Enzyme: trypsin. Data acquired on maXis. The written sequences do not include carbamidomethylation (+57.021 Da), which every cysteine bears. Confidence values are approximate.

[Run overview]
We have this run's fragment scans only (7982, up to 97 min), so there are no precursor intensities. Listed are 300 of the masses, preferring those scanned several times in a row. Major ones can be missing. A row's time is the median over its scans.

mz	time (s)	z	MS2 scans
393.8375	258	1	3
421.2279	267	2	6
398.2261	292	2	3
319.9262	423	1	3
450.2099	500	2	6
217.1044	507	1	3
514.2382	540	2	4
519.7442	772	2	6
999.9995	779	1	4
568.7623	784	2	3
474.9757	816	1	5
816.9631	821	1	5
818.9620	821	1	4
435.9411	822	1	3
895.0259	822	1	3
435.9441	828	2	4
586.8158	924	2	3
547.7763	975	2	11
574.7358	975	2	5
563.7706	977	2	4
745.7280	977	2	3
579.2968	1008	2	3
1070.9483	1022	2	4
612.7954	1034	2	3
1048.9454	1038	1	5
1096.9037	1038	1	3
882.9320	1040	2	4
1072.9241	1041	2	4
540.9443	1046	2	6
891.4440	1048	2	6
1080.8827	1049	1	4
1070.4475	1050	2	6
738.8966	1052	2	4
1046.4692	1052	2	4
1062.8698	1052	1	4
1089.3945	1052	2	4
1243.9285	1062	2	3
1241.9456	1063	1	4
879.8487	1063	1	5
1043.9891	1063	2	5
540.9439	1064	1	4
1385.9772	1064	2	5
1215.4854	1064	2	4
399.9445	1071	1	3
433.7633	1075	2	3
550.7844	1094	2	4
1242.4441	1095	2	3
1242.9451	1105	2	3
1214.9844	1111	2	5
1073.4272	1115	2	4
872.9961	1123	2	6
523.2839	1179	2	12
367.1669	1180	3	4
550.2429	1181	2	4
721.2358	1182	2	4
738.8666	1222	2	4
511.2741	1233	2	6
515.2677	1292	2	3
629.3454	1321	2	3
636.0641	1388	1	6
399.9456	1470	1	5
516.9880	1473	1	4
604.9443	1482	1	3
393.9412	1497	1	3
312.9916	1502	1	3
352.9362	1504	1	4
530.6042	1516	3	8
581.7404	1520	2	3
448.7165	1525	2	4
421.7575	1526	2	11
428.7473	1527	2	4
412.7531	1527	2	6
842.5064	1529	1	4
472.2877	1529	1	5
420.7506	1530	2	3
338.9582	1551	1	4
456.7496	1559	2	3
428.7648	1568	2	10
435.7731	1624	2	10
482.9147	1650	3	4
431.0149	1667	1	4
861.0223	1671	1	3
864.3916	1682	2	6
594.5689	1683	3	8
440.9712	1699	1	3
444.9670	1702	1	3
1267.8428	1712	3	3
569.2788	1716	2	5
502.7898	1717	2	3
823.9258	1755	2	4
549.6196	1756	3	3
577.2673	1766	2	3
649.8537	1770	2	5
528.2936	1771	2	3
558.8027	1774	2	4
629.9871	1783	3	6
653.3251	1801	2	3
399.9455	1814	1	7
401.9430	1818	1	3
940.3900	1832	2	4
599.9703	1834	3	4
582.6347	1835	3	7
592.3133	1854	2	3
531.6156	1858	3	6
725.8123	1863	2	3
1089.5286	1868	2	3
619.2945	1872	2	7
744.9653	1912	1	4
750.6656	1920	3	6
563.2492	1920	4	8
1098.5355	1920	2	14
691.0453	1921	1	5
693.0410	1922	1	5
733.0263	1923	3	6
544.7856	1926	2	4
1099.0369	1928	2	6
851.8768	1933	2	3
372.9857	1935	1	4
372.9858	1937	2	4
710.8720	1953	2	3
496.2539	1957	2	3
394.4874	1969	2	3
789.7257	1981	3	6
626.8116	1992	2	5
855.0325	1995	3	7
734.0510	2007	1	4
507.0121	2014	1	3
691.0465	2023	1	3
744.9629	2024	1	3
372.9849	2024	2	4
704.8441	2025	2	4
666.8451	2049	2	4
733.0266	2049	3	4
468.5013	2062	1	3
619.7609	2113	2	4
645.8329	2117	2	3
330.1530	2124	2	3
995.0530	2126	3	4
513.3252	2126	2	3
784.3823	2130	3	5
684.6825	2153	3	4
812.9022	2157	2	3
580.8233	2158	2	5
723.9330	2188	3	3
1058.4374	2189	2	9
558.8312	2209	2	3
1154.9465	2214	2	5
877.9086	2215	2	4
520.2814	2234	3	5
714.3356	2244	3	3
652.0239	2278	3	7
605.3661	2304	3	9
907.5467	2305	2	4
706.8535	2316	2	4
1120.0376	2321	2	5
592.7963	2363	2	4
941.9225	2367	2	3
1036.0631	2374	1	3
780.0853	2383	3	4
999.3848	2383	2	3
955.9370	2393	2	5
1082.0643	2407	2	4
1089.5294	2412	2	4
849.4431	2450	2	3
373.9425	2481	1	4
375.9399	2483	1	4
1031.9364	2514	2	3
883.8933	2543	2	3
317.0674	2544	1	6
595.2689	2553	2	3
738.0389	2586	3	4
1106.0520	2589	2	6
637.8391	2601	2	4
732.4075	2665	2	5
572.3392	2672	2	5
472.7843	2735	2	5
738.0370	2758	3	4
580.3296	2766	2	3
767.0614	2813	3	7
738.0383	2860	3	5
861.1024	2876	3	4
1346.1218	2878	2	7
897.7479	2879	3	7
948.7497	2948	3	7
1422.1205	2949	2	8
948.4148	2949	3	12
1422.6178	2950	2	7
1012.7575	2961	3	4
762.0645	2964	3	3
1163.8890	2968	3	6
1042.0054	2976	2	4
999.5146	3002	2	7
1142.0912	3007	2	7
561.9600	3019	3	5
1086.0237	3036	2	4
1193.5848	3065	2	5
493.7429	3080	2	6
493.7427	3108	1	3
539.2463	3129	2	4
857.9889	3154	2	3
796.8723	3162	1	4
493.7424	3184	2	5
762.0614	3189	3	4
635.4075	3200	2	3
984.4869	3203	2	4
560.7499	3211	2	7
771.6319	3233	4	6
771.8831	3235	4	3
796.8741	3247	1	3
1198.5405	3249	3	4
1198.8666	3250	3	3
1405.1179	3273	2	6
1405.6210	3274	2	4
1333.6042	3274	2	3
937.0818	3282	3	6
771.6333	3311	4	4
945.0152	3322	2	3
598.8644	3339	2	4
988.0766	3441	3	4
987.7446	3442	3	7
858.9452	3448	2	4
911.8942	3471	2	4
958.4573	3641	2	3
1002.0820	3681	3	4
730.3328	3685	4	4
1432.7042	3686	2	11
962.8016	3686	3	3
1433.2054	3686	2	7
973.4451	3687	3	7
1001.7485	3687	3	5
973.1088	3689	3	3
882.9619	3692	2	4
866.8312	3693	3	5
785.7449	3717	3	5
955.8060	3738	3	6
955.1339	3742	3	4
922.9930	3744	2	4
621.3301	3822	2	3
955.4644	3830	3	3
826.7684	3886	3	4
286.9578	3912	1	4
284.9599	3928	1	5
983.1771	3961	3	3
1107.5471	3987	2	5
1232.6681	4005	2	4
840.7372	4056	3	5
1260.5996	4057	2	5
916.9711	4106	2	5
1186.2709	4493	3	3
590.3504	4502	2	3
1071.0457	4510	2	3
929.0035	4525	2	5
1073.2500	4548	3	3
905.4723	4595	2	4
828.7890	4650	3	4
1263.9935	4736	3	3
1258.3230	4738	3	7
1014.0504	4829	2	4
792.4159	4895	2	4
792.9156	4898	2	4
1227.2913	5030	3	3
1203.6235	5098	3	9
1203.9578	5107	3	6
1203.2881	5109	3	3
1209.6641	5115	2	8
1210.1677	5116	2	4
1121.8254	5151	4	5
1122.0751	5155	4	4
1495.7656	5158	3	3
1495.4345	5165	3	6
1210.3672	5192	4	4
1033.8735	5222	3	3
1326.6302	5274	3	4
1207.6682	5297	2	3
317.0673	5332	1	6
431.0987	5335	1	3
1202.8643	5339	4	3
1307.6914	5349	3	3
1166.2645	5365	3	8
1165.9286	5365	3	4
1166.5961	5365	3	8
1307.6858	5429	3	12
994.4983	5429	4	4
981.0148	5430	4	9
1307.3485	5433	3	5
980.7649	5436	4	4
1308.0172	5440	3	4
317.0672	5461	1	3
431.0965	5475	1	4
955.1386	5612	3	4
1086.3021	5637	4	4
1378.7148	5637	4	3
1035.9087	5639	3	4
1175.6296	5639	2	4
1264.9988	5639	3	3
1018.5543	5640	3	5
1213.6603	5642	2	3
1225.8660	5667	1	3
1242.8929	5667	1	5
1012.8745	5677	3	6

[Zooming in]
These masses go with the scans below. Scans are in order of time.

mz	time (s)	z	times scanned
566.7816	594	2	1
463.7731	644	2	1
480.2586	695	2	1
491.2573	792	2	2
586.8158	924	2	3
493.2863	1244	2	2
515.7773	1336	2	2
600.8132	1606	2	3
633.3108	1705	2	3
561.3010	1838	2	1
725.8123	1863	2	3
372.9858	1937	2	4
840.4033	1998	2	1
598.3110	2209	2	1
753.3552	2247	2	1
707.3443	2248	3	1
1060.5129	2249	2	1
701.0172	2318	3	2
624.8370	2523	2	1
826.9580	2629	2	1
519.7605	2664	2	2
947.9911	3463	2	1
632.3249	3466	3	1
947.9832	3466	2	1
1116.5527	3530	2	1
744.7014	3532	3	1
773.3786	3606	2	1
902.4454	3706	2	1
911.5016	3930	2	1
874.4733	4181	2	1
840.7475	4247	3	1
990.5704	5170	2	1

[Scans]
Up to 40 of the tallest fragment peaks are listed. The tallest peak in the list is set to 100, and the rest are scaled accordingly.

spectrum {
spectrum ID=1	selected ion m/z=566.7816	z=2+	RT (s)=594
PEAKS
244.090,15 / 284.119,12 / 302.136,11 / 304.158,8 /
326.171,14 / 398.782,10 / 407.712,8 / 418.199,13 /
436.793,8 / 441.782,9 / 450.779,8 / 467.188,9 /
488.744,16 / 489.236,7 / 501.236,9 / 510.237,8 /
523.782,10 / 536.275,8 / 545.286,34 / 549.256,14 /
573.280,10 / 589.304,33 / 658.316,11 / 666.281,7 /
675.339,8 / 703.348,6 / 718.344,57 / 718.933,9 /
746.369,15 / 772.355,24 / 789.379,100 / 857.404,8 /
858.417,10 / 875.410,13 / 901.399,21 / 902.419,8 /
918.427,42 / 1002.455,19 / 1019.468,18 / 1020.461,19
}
Labelled peaks:
int(NE)	244.090
y2	304.158
b3-H2O	326.171
y3	418.199
y8-H2O 2+	501.236
y8 2+	510.237
y4	589.304
y5	718.344
y6-NH3	772.355
y6	789.379
y7-NH3	901.399
y7	918.427
y8-NH3	1002.455
y8	1019.468
Call: ITEAEK[+43.0058]NER (very likely)

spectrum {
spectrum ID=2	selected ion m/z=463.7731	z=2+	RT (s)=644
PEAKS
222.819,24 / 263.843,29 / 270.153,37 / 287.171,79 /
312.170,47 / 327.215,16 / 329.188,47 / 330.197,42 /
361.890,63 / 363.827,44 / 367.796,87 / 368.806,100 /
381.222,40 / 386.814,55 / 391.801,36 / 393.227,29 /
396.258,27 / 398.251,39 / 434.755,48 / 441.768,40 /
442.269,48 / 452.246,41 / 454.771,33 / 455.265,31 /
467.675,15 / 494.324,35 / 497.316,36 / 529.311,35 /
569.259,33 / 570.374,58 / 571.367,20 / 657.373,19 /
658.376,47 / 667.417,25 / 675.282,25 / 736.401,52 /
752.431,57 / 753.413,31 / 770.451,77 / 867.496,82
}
Labelled peaks:
y3-NH3	312.170
b3	327.215
y3	329.188
b4-NH3	381.222
b4	398.251
parent-H2O 2+	454.771
parent-NH3 2+	455.265
b5	497.316
y5	529.311
y7	657.373
b8	752.431
y8-NH3	753.413
y8	770.451
Call: RIGAVTPGR (very likely)

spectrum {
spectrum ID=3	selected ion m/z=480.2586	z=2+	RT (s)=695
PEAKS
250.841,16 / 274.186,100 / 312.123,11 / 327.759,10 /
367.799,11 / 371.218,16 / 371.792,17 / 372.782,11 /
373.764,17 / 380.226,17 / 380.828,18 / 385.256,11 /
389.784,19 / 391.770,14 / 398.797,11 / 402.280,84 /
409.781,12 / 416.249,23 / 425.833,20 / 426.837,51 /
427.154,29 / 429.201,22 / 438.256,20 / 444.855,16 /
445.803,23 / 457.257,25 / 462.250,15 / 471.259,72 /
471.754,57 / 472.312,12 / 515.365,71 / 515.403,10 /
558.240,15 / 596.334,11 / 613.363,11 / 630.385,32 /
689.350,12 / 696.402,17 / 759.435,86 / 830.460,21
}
Labelled peaks:
y2	274.186
b3-H2O	312.123
y6-H2O 2+	371.218
y6 2+	380.226
y3-NH3	385.256
y3	402.280
parent-H2O 2+	471.259
parent-NH3 2+	471.754
y4	515.365
b5	558.240
y5-NH3	613.363
y5	630.385
y6	759.435
y7	830.460
Call: EAEDLKVR (near certain)

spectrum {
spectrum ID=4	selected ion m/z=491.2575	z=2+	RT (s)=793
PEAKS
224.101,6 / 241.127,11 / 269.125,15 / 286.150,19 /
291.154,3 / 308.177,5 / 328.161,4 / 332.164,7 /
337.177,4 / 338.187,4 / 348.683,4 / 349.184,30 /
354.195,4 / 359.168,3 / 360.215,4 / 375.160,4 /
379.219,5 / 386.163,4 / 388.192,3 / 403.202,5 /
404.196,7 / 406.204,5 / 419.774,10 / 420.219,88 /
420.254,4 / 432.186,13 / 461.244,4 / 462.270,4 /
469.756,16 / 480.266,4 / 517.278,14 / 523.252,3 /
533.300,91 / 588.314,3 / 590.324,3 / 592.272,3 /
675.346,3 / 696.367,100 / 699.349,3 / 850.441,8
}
Labelled peaks:
b3-NH3	269.125
b3	286.150
y6 2+	348.683
y3	349.184
b8 2+	404.196
y4	420.219
b4-NH3	432.186
y5	533.300
y6	696.367
y7-NH3	850.441
Call: GGK[+43.0058]YLASSR (very likely)

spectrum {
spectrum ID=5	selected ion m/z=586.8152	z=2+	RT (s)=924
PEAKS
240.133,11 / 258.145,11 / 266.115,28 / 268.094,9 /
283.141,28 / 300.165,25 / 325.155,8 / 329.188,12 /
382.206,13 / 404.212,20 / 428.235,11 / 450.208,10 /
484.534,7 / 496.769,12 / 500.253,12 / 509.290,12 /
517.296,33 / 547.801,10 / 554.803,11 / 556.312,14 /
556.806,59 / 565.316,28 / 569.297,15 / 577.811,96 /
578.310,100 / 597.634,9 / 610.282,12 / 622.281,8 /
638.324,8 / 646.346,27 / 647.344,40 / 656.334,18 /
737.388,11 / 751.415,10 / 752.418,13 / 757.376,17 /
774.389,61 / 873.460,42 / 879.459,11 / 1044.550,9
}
Labelled peaks:
y2-H2O	258.145
b2-NH3	283.141
b2	300.165
b3-NH3	382.206
y3	404.212
y7-H2O 2+	428.235
b4-H2O	509.290
y4	517.296
parent-H2O 2+	577.811
parent-NH3 2+	578.310
b5-H2O	638.324
y5	646.346
b5	656.334
b6-H2O	751.415
y6-NH3	757.376
y6	774.389
y7	873.460
b7-H2O	879.459
y8	1044.550
Call: QK[+43.0058]VQELQEK (very likely)

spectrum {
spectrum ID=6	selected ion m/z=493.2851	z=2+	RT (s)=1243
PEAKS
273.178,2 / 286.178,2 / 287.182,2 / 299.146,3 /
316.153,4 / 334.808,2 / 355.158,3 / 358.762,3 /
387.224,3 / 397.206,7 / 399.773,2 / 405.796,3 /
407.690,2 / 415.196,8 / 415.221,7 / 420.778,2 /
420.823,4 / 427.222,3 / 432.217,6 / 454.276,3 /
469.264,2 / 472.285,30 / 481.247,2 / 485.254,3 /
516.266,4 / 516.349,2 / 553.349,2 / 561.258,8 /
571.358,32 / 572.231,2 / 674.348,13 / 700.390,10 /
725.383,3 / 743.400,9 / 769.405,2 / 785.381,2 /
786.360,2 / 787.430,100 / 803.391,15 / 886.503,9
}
Labelled peaks:
b3	286.178
int(VSE)	316.153
a4	387.224
b4-H2O	397.206
b4	415.221
y4-H2O	454.276
y4	472.285
y5-H2O	553.349
y5	571.358
y6	700.390
y7	787.430
y8	886.503
Call: VVSEVVTPR (near certain)

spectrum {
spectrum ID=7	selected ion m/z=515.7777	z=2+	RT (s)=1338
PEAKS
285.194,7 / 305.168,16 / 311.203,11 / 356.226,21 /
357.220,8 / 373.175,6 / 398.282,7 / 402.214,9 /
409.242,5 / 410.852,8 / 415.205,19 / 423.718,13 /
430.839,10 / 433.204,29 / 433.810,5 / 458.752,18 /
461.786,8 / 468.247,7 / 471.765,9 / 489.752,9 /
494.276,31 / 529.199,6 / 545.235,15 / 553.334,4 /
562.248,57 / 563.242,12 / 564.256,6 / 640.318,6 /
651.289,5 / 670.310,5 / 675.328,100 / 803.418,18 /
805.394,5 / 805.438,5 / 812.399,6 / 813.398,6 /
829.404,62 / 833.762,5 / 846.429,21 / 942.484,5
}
Labelled peaks:
int(LK[+43.0058])	285.194
b3	356.226
y6-NH3 2+	415.205
y6 2+	423.718
y3	433.204
y4	562.248
y5	675.328
y6-NH3	829.404
y6	846.429
y7-NH3	942.484
Call: ALK[+43.0058]LEEER (very likely)

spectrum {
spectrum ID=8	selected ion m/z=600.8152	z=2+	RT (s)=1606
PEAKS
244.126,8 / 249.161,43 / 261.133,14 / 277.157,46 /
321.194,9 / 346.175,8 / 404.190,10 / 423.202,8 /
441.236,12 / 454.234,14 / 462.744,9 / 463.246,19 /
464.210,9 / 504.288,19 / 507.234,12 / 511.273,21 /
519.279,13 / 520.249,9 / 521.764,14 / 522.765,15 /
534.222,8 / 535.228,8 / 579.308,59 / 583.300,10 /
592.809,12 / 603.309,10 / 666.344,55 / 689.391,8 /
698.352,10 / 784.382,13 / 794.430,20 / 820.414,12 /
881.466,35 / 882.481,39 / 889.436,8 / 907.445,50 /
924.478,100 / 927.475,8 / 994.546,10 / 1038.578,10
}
Labelled peaks:
y2-NH3	244.126
a2	249.161
b2	277.157
b3-H2O	346.175
y7-NH3 2+	454.234
y7 2+	462.744
y8 2+	519.279
y5	666.344
b5	698.352
y6-NH3	820.414
y7-NH3	907.445
y7	924.478
Call: YISK[+43.0058]YELNK (likely)

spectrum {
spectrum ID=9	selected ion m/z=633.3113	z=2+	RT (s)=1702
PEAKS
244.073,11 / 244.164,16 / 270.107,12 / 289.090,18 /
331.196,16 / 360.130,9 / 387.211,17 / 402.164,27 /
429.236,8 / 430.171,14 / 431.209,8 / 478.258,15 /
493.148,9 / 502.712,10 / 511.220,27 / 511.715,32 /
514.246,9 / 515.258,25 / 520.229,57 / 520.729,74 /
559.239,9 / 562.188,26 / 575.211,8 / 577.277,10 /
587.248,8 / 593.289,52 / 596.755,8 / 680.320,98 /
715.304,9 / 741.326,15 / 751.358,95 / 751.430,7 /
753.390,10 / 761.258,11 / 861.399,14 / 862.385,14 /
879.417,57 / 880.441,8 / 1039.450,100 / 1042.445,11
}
Labelled peaks:
y2	244.164
y3	331.196
int(CQA)	360.130
y8-H2O 2+	431.209
y4	478.258
y9-H2O 2+	511.220
y9-NH3 2+	511.715
b4	515.258
y9 2+	520.229
y9 2+ M+1	520.729
y5	593.289
y6	680.320
y7	751.358
y8-H2O	861.399
y8-NH3	862.385
y8	879.417
y9	1039.450
Call: LICQASDFSPK (near certain)

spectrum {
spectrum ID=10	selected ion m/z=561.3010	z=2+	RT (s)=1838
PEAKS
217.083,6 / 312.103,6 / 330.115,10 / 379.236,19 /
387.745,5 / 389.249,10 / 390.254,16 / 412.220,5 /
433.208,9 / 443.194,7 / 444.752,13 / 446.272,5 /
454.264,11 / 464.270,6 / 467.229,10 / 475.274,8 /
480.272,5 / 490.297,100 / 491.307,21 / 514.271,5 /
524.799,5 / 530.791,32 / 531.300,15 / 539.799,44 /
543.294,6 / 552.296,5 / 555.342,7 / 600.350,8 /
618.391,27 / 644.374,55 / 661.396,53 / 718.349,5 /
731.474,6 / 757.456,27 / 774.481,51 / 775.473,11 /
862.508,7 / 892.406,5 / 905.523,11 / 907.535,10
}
Labelled peaks:
b2	217.083
b3-H2O	330.115
y6 2+	387.745
y3	389.249
b4-H2O	443.194
y7-NH3 2+	444.752
y4	490.297
parent-H2O 2+	552.296
y5-NH3	644.374
y5	661.396
y6-NH3	757.456
y6	774.481
y7	905.523
Call: ESMLK[+43.0058]TTLR (very likely)

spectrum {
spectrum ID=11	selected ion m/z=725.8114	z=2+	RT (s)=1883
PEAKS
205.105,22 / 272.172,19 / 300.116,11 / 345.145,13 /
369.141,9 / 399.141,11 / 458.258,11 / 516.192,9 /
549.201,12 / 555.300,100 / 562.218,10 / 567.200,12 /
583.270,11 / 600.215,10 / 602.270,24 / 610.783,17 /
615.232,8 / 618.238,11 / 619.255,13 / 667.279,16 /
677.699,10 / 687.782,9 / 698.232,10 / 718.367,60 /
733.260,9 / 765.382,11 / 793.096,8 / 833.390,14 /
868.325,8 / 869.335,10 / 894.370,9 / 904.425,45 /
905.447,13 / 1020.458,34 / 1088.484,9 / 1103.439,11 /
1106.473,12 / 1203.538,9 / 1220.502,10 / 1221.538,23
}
Labelled peaks:
y2	272.172
b3	345.145
y3	458.258
y4	555.300
b6-H2O	600.215
b6	618.238
y5	718.367
b7	733.260
y6	833.390
y7	904.425
y9-H2O	1088.484
y9	1106.473
Call: TENSDADYPWPR (near certain)

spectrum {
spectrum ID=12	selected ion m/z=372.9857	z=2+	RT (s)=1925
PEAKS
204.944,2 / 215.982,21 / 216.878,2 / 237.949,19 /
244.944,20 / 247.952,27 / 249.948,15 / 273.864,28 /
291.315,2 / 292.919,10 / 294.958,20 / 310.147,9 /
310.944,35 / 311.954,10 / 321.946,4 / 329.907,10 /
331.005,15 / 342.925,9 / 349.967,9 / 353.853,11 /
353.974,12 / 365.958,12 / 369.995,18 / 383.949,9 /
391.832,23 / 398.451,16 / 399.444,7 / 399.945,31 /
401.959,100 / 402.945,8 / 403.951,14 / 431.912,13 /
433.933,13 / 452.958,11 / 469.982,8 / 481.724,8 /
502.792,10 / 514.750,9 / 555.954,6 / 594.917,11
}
Labelled peaks: -
Call: unassigned

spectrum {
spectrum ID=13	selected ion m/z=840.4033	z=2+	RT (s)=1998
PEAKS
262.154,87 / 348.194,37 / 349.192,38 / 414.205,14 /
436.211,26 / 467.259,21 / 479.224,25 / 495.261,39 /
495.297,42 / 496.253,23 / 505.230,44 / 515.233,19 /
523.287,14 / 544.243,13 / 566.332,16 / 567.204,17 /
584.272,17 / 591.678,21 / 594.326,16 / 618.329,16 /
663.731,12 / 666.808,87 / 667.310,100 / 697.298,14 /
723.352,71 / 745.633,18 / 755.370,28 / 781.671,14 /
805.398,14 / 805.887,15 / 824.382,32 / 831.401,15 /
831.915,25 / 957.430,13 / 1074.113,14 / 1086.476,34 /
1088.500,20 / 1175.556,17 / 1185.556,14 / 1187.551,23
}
Labelled peaks:
y2	262.154
b3	348.194
y8 2+	479.224
b4	495.261
y4	505.230
int(YIFV)	523.287
a5	566.332
y10-H2O 2+	584.272
b5	594.326
y5	618.329
y11 2+	666.808
y11 2+ M+1	667.310
y12 2+	723.352
y6	755.370
parent-H2O 2+	831.401
y8	957.430
y9	1086.476
b10	1175.556
y10	1185.556
Call: AYIFVEDSHIQDSR (near certain)

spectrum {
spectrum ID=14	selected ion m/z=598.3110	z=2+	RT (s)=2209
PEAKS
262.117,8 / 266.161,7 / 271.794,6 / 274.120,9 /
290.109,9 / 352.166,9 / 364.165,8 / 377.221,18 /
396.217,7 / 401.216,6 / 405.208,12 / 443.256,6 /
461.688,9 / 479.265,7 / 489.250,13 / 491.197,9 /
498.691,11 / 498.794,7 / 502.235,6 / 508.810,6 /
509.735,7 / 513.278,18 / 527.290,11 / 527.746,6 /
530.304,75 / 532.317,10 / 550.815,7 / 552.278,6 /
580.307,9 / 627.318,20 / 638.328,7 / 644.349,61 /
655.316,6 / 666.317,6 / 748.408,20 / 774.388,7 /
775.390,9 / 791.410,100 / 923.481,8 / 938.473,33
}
Labelled peaks:
int(FN)	262.117
y6 2+	396.217
b4	405.208
y4-NH3	513.278
y4	530.304
b5	552.278
y5-NH3	627.318
a6	638.328
y5	644.349
b6	666.317
y6-NH3	774.388
y6	791.410
y7	938.473
Call: GSLFFNPK[+43.0058]SR (toss-up)

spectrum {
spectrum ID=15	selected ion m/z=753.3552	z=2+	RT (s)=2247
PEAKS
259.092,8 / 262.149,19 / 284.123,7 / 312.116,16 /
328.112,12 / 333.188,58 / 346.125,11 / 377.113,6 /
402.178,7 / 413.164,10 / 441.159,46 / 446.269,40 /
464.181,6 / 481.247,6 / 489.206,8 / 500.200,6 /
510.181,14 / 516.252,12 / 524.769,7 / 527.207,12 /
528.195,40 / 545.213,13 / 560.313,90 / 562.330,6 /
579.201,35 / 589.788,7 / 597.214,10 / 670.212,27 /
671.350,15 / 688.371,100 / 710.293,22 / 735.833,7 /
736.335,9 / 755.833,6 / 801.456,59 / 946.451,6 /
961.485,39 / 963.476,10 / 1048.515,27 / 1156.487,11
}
Labelled peaks:
y2	262.149
y8 2+	481.247
y9-NH3 2+	516.252
y9 2+	524.769
b6-H2O	527.207
y6-NH3	671.350
y6	688.371
y8	961.485
y9	1048.515
Call: GSPSESWSDTPLSR (toss-up)

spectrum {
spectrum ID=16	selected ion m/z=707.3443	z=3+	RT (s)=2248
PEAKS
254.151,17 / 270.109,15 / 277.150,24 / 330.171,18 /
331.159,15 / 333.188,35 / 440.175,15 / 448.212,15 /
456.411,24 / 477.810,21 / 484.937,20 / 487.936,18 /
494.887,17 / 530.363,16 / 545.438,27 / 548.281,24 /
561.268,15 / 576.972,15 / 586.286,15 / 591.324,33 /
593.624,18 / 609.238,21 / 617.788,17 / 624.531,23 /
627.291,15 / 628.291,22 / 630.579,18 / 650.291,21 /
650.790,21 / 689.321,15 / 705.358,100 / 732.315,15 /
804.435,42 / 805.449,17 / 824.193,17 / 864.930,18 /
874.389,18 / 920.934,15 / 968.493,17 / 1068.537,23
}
Labelled peaks:
y3	333.188
y5	591.324
y6	705.358
y7	804.435
y18-NH3 2+	920.934
y9	1068.537
Call: VYSGSLASEASTYVNSK[+43.0058]GTR (toss-up)

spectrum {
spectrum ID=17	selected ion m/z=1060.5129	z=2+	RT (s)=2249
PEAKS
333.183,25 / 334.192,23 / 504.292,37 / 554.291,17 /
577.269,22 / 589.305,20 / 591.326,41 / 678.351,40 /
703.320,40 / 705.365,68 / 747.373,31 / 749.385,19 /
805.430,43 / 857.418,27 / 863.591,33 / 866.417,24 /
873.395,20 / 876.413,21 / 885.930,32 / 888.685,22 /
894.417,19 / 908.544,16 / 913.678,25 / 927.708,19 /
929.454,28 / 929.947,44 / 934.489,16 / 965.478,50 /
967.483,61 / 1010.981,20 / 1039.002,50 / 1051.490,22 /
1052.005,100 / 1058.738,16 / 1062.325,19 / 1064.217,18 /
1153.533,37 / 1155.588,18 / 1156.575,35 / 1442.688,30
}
Labelled peaks:
y3	333.183
y4	504.292
b6-H2O	589.305
y5	591.326
b7	678.351
y6	705.365
b8-H2O	747.373
y16 2+	857.418
b9-H2O	876.413
y17 2+	885.930
b9	894.417
y18 2+	929.454
y8	967.483
y19 2+	1010.981
parent-NH3 2+	1052.005
b12	1153.533
y10	1155.588
y13	1442.688
Call: VYSGSLASEASTYVNSK[+43.0058]GTR (long shot)

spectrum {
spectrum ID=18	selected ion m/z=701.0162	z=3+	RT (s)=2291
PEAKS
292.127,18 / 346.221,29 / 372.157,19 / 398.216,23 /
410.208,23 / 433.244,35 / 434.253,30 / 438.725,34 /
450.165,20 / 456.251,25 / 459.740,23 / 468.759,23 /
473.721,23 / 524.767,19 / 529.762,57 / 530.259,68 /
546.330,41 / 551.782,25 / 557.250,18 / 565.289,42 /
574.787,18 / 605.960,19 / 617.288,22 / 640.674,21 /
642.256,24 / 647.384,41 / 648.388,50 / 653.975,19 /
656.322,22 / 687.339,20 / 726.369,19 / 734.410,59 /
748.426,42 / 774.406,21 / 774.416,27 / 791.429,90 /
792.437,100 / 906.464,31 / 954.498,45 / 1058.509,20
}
Labelled peaks:
int(AYG)	292.127
y2	346.221
y3	433.244
y4	546.330
y5	647.384
y6	734.410
y7-NH3	774.406
y7	791.429
y8	954.498
b10-H2O	1058.509
Call: LLLQM[+15.9949]DSSATAYGSTISK[+43.0058]R (toss-up)

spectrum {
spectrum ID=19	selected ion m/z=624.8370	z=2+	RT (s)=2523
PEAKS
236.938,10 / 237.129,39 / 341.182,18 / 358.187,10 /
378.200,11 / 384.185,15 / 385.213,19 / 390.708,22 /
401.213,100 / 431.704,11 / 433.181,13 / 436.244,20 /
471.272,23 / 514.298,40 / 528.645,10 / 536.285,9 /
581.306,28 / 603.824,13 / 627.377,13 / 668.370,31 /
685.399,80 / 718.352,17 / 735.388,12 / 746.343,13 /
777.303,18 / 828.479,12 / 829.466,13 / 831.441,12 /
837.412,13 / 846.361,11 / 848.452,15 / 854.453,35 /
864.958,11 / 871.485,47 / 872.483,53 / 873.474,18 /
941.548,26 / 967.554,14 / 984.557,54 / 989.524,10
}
Labelled peaks:
int(WK[+43.0058])	358.187
b3	378.200
y3-NH3	384.185
y3	401.213
y6 2+	436.244
int(IWK[+43.0058])	471.272
y4	514.298
y5-NH3	668.370
y5	685.399
b5-NH3	718.352
b5	735.388
b6-NH3	831.441
b6	848.452
y6-NH3	854.453
y6	871.485
y7-NH3	967.554
y7	984.557
Call: TYIWK[+43.0058]IPER (very likely)

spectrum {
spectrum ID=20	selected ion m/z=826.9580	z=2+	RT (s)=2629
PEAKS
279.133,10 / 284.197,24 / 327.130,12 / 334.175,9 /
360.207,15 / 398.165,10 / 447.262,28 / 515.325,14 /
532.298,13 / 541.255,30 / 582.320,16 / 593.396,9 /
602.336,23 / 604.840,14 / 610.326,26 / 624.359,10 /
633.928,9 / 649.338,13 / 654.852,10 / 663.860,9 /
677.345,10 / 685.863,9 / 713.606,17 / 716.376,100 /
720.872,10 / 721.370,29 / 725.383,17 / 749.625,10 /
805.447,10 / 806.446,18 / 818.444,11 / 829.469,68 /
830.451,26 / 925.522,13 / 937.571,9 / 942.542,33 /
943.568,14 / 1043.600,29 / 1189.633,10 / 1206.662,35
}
Labelled peaks:
b3	284.197
int(VAY)	334.175
b4	447.262
y5	602.336
b5	610.326
y6	716.376
y12 2+	720.872
b7-H2O	806.446
parent-NH3 2+	818.444
y7	829.469
y8-NH3	925.522
y8	942.542
y9	1043.600
y10-NH3	1189.633
y10	1206.662
Call: LVAYYTLINAK[+43.0058]GQR (very likely)

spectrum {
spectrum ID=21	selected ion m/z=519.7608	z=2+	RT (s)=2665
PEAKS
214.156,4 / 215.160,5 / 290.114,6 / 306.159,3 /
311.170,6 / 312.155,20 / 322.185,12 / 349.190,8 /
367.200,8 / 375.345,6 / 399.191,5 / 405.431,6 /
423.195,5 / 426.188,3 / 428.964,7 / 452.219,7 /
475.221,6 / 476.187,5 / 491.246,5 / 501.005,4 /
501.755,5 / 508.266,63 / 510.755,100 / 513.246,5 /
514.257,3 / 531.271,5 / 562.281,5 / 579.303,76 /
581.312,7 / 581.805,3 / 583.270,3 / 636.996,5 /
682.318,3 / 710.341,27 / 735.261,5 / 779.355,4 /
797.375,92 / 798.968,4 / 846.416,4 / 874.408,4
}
Labelled peaks:
a2	214.156
int(SMA)	290.114
b3-H2O	311.170
b3-NH3	312.155
y2	322.185
y6 2+	399.191
y3	508.266
parent-H2O 2+	510.755
b5-H2O	513.246
y4-NH3	562.281
y4	579.303
y5	710.341
y6	797.375
Call: QISMAWFR (very likely)

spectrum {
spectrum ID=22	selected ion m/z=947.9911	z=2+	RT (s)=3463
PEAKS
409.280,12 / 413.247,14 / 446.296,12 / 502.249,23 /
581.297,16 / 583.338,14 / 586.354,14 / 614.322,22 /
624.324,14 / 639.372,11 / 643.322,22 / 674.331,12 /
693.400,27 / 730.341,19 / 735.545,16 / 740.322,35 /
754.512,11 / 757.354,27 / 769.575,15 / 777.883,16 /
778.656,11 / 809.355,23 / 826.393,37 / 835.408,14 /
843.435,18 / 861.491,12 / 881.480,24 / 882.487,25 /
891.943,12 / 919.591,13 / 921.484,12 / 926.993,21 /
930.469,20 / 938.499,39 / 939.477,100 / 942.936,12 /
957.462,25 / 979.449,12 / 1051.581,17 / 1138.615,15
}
Labelled peaks:
y5	693.400
b6-NH3	740.322
b6	757.354
y7	881.480
y7 M+1	882.487
y8	938.499
b8	957.462
y9	1051.581
y10	1138.615
Call: LLDNWDSLGSTFTK[+43.0058]VR (toss-up)

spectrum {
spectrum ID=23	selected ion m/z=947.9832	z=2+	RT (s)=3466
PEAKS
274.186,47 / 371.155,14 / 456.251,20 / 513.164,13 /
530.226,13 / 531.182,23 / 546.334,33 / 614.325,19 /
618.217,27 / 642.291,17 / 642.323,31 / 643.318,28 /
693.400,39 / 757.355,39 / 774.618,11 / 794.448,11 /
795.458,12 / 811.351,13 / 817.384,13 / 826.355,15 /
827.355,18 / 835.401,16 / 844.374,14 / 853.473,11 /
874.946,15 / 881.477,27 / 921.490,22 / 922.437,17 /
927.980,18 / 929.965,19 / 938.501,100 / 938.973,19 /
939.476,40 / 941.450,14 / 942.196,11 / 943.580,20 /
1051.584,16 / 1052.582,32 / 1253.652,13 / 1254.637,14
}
Labelled peaks:
y2	274.186
int(DNWD)	531.182
y4	546.334
a5	614.325
b5	642.323
y5	693.400
b6	757.355
y6	794.448
b7-NH3	827.355
b7	844.374
y7	881.477
y8	938.501
parent-H2O 2+	938.973
parent-NH3 2+	939.476
y9	1051.584
y11	1253.652
Call: LLDNWDSLGSTFTK[+43.0058]VR (very likely)

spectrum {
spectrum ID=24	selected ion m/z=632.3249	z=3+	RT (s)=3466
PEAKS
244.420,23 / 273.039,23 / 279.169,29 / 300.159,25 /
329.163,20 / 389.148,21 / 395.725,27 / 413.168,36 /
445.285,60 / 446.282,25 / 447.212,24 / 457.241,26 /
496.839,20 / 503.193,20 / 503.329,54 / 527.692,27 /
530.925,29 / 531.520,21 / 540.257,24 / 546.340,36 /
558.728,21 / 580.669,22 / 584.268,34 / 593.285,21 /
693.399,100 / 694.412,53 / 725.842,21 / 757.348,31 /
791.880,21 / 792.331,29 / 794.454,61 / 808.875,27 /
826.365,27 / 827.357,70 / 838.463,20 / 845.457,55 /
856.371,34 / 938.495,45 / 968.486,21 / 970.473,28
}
Labelled peaks:
y3	445.285
y4	546.340
y5	693.399
b6	757.348
y6	794.454
b7-H2O	826.365
b7-NH3	827.357
y8	938.495
Call: LLDNWDSLGSTFTK[+43.0058]VR (toss-up)

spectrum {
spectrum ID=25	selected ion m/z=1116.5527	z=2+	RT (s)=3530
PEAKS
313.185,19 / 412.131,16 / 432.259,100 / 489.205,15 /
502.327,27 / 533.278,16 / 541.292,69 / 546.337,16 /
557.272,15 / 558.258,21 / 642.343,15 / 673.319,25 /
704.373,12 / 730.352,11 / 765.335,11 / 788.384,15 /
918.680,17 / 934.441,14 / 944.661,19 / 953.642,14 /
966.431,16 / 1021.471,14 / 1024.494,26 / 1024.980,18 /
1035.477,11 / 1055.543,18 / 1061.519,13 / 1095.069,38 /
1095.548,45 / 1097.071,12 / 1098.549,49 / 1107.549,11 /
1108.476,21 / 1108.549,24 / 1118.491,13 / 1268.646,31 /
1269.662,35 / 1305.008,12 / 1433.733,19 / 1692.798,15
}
Labelled peaks:
b3	313.185
y3	432.259
b5	541.292
b9	1021.471
y16 2+	1024.494
y8	1098.549
parent-H2O 2+	1107.549
y10	1268.646
Call: IAQDLEMYGINYFEIKNK[+43.0058] (long shot); alternatively IAQDLEMYGINYFEIK[+43.0058]NK (long shot)

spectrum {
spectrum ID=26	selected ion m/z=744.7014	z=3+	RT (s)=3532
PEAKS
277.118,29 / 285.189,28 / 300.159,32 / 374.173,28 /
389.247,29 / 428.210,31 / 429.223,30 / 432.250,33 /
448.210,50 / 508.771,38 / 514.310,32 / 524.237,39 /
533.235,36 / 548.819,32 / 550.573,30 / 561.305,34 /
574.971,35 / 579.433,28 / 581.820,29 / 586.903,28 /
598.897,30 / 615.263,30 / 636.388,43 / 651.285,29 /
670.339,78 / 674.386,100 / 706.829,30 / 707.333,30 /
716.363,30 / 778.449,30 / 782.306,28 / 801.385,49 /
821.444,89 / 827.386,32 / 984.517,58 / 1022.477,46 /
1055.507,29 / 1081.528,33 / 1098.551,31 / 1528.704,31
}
Labelled peaks:
a3	285.189
int(LEM)	374.173
b4	428.210
y3	432.250
b6	670.339
y5	674.386
y11 2+	716.363
b7	801.385
y6	821.444
y7	984.517
y8-NH3	1081.528
y8	1098.551
Call: IAQDLEMYGINYFEIK[+43.0058]NK (long shot)

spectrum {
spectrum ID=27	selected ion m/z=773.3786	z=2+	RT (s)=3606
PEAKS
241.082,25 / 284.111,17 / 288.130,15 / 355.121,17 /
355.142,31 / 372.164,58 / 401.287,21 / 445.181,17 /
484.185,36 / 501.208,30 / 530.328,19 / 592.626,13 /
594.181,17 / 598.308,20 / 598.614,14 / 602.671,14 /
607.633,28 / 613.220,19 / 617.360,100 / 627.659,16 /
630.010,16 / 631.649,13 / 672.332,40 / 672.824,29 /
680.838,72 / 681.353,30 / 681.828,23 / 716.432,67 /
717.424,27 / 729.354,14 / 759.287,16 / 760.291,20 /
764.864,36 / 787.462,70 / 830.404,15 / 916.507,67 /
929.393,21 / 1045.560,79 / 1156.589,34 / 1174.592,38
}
Labelled peaks:
b3-NH3	355.142
b3	372.164
y3	401.287
b4-NH3	484.185
b4	501.208
y4	530.328
b5-NH3	613.220
y5	617.360
y11-NH3 2+	672.332
y11 2+	680.838
y6	716.432
y12-NH3 2+	729.354
b6	759.287
parent-NH3 2+	764.864
y7	787.462
y8	916.507
b8	929.393
y9	1045.560
y10-H2O	1156.589
y10	1174.592
Call: ANWEEEAVSELLR (near certain)

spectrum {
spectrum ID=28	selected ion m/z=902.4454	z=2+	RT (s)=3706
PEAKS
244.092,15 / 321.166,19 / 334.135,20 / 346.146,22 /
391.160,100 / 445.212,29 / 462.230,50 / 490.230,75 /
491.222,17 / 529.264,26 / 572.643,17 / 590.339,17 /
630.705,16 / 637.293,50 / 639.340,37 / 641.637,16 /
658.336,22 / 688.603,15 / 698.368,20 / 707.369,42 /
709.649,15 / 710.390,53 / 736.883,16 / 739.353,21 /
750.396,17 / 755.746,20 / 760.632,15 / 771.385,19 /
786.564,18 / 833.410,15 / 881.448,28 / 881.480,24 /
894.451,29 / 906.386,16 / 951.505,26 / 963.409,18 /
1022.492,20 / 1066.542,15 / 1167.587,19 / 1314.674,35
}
Labelled peaks:
int(DAG)	244.092
b3	334.135
b4	391.160
a5	462.230
b5	490.230
b6	637.293
y5	639.340
y13-H2O 2+	698.368
y13 2+	707.369
y6	710.390
y15 2+	771.385
b9-H2O	906.386
y9	951.505
b10-H2O	963.409
y10	1066.542
y11	1167.587
y12	1314.674
Call: DFAGVFTDAGLAFK[+43.0058]SSK (long shot)

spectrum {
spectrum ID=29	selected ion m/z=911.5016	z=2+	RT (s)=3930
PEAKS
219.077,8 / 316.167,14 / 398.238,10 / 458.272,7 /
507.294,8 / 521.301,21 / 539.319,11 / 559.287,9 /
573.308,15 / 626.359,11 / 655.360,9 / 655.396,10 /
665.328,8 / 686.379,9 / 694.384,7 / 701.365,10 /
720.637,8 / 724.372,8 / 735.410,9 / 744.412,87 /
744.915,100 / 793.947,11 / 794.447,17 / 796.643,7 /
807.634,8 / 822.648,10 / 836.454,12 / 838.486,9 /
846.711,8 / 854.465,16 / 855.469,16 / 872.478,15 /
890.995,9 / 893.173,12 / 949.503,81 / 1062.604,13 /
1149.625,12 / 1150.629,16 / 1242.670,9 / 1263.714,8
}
Labelled peaks:
b3-H2O	316.167
int(PAGISL)	539.319
b6	559.287
y15-H2O 2+	735.410
y15 2+	744.412
y15 2+ M+1	744.915
y16 2+	793.947
y16 2+ M+1	794.447
b9	872.478
y9	949.503
y11	1149.625
y11 M+1	1150.629
Call: FSVPAGISLPSFGTLTAR with an M+1 precursor (very likely)

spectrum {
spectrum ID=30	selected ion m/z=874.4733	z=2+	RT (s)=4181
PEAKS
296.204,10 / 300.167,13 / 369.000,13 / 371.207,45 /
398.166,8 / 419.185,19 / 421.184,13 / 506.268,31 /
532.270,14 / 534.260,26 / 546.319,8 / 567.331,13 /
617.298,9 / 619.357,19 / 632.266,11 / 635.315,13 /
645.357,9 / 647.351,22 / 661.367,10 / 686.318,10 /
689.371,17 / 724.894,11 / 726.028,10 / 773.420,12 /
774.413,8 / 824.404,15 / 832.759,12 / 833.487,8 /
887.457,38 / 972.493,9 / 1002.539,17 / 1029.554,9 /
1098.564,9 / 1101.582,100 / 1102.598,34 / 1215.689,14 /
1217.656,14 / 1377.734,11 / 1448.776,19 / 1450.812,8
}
Labelled peaks:
b2	300.167
b3	371.207
y3	419.185
int(WAY)	421.184
y4	532.270
a5	619.357
y5	645.357
b5	647.351
y11 2+	689.371
y12 2+	724.894
y6	773.420
y7	887.457
y9	1101.582
y11	1377.734
y12	1448.776
Call: LWAYLTINQLLDER (near certain)

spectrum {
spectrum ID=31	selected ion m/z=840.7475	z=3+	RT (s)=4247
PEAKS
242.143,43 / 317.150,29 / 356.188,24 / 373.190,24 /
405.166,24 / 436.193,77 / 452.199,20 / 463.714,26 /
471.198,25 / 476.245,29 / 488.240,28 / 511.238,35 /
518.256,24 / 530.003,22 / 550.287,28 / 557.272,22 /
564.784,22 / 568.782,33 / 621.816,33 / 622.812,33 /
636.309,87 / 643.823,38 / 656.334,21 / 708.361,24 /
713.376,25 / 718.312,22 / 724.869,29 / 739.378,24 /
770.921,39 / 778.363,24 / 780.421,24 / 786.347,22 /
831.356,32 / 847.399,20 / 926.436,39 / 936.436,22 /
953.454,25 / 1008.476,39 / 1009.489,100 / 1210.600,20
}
Labelled peaks:
int(IQM)	373.190
y3	436.193
y5	636.309
b9-NH3	953.454
y9	1008.476
y20-NH3 2+	1009.489
Call: [+42.0106]-AIQMTQSPASLAASLGDTVSITCR (toss-up)

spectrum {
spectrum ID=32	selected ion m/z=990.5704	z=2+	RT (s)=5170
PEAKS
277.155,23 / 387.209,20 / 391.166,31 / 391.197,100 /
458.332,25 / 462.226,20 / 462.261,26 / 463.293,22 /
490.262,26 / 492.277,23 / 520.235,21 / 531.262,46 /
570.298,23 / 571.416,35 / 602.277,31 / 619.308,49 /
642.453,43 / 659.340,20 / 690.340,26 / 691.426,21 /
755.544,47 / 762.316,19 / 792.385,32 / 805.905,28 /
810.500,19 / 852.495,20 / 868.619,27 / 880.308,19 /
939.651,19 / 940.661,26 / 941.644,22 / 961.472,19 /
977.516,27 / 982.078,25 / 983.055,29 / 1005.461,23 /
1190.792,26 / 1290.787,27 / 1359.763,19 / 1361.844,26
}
Labelled peaks:
b2	277.155
b3	391.197
y4	458.332
b4	490.262
y5	571.416
b5-NH3	602.277
b5	619.308
y6	642.453
b6	690.340
y7	755.544
y16 2+	852.495
y8	868.619
y9	939.651
parent-NH3 2+	982.078
y12	1290.787
y13	1361.844
Call: LYNVEATSYALLALLVVK (near certain)

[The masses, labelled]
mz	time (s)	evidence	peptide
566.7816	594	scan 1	ITEAEK[+43.0058]NER
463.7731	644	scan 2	RIGAVTPGR
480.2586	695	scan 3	EAEDLKVR
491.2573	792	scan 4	GGK[+43.0058]YLASSR
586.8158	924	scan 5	QK[+43.0058]VQELQEK
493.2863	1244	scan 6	VVSEVVTPR
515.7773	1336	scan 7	ALK[+43.0058]LEEER
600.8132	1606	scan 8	YISK[+43.0058]YELNK (uncertain)
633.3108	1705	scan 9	LICQASDFSPK
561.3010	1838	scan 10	ESMLK[+43.0058]TTLR
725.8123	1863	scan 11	TENSDADYPWPR
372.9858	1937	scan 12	unknown
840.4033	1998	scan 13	AYIFVEDSHIQDSR
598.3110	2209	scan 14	GSLFFNPK[+43.0058]SR (only a guess)
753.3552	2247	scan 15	GSPSESWSDTPLSR (only a guess)
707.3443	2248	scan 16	VYSGSLASEASTYVNSK[+43.0058]GTR (only a guess)
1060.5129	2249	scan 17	VYSGSLASEASTYVNSK[+43.0058]GTR (only a guess)
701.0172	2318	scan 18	LLLQM[+15.9949]DSSATAYGSTISK[+43.0058]R (only a guess)
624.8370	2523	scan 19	TYIWK[+43.0058]IPER
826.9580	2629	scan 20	LVAYYTLINAK[+43.0058]GQR
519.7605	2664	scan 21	QISMAWFR
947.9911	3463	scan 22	LLDNWDSLGSTFTK[+43.0058]VR (only a guess)
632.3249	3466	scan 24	LLDNWDSLGSTFTK[+43.0058]VR (only a guess)
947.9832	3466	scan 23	LLDNWDSLGSTFTK[+43.0058]VR
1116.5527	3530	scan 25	IAQDLEMYGINYFEIKNK[+43.0058] (only a guess)
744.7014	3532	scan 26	IAQDLEMYGINYFEIK[+43.0058]NK (only a guess)
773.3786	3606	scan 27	ANWEEEAVSELLR
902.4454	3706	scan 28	DFAGVFTDAGLAFK[+43.0058]SSK (only a guess)
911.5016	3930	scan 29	FSVPAGISLPSFGTLTAR with an M+1 precursor
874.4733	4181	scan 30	LWAYLTINQLLDER
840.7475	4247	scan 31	[+42.0106]-AIQMTQSPASLAASLGDTVSITCR (uncertain)
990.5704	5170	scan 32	LYNVEATSYALLALLVVK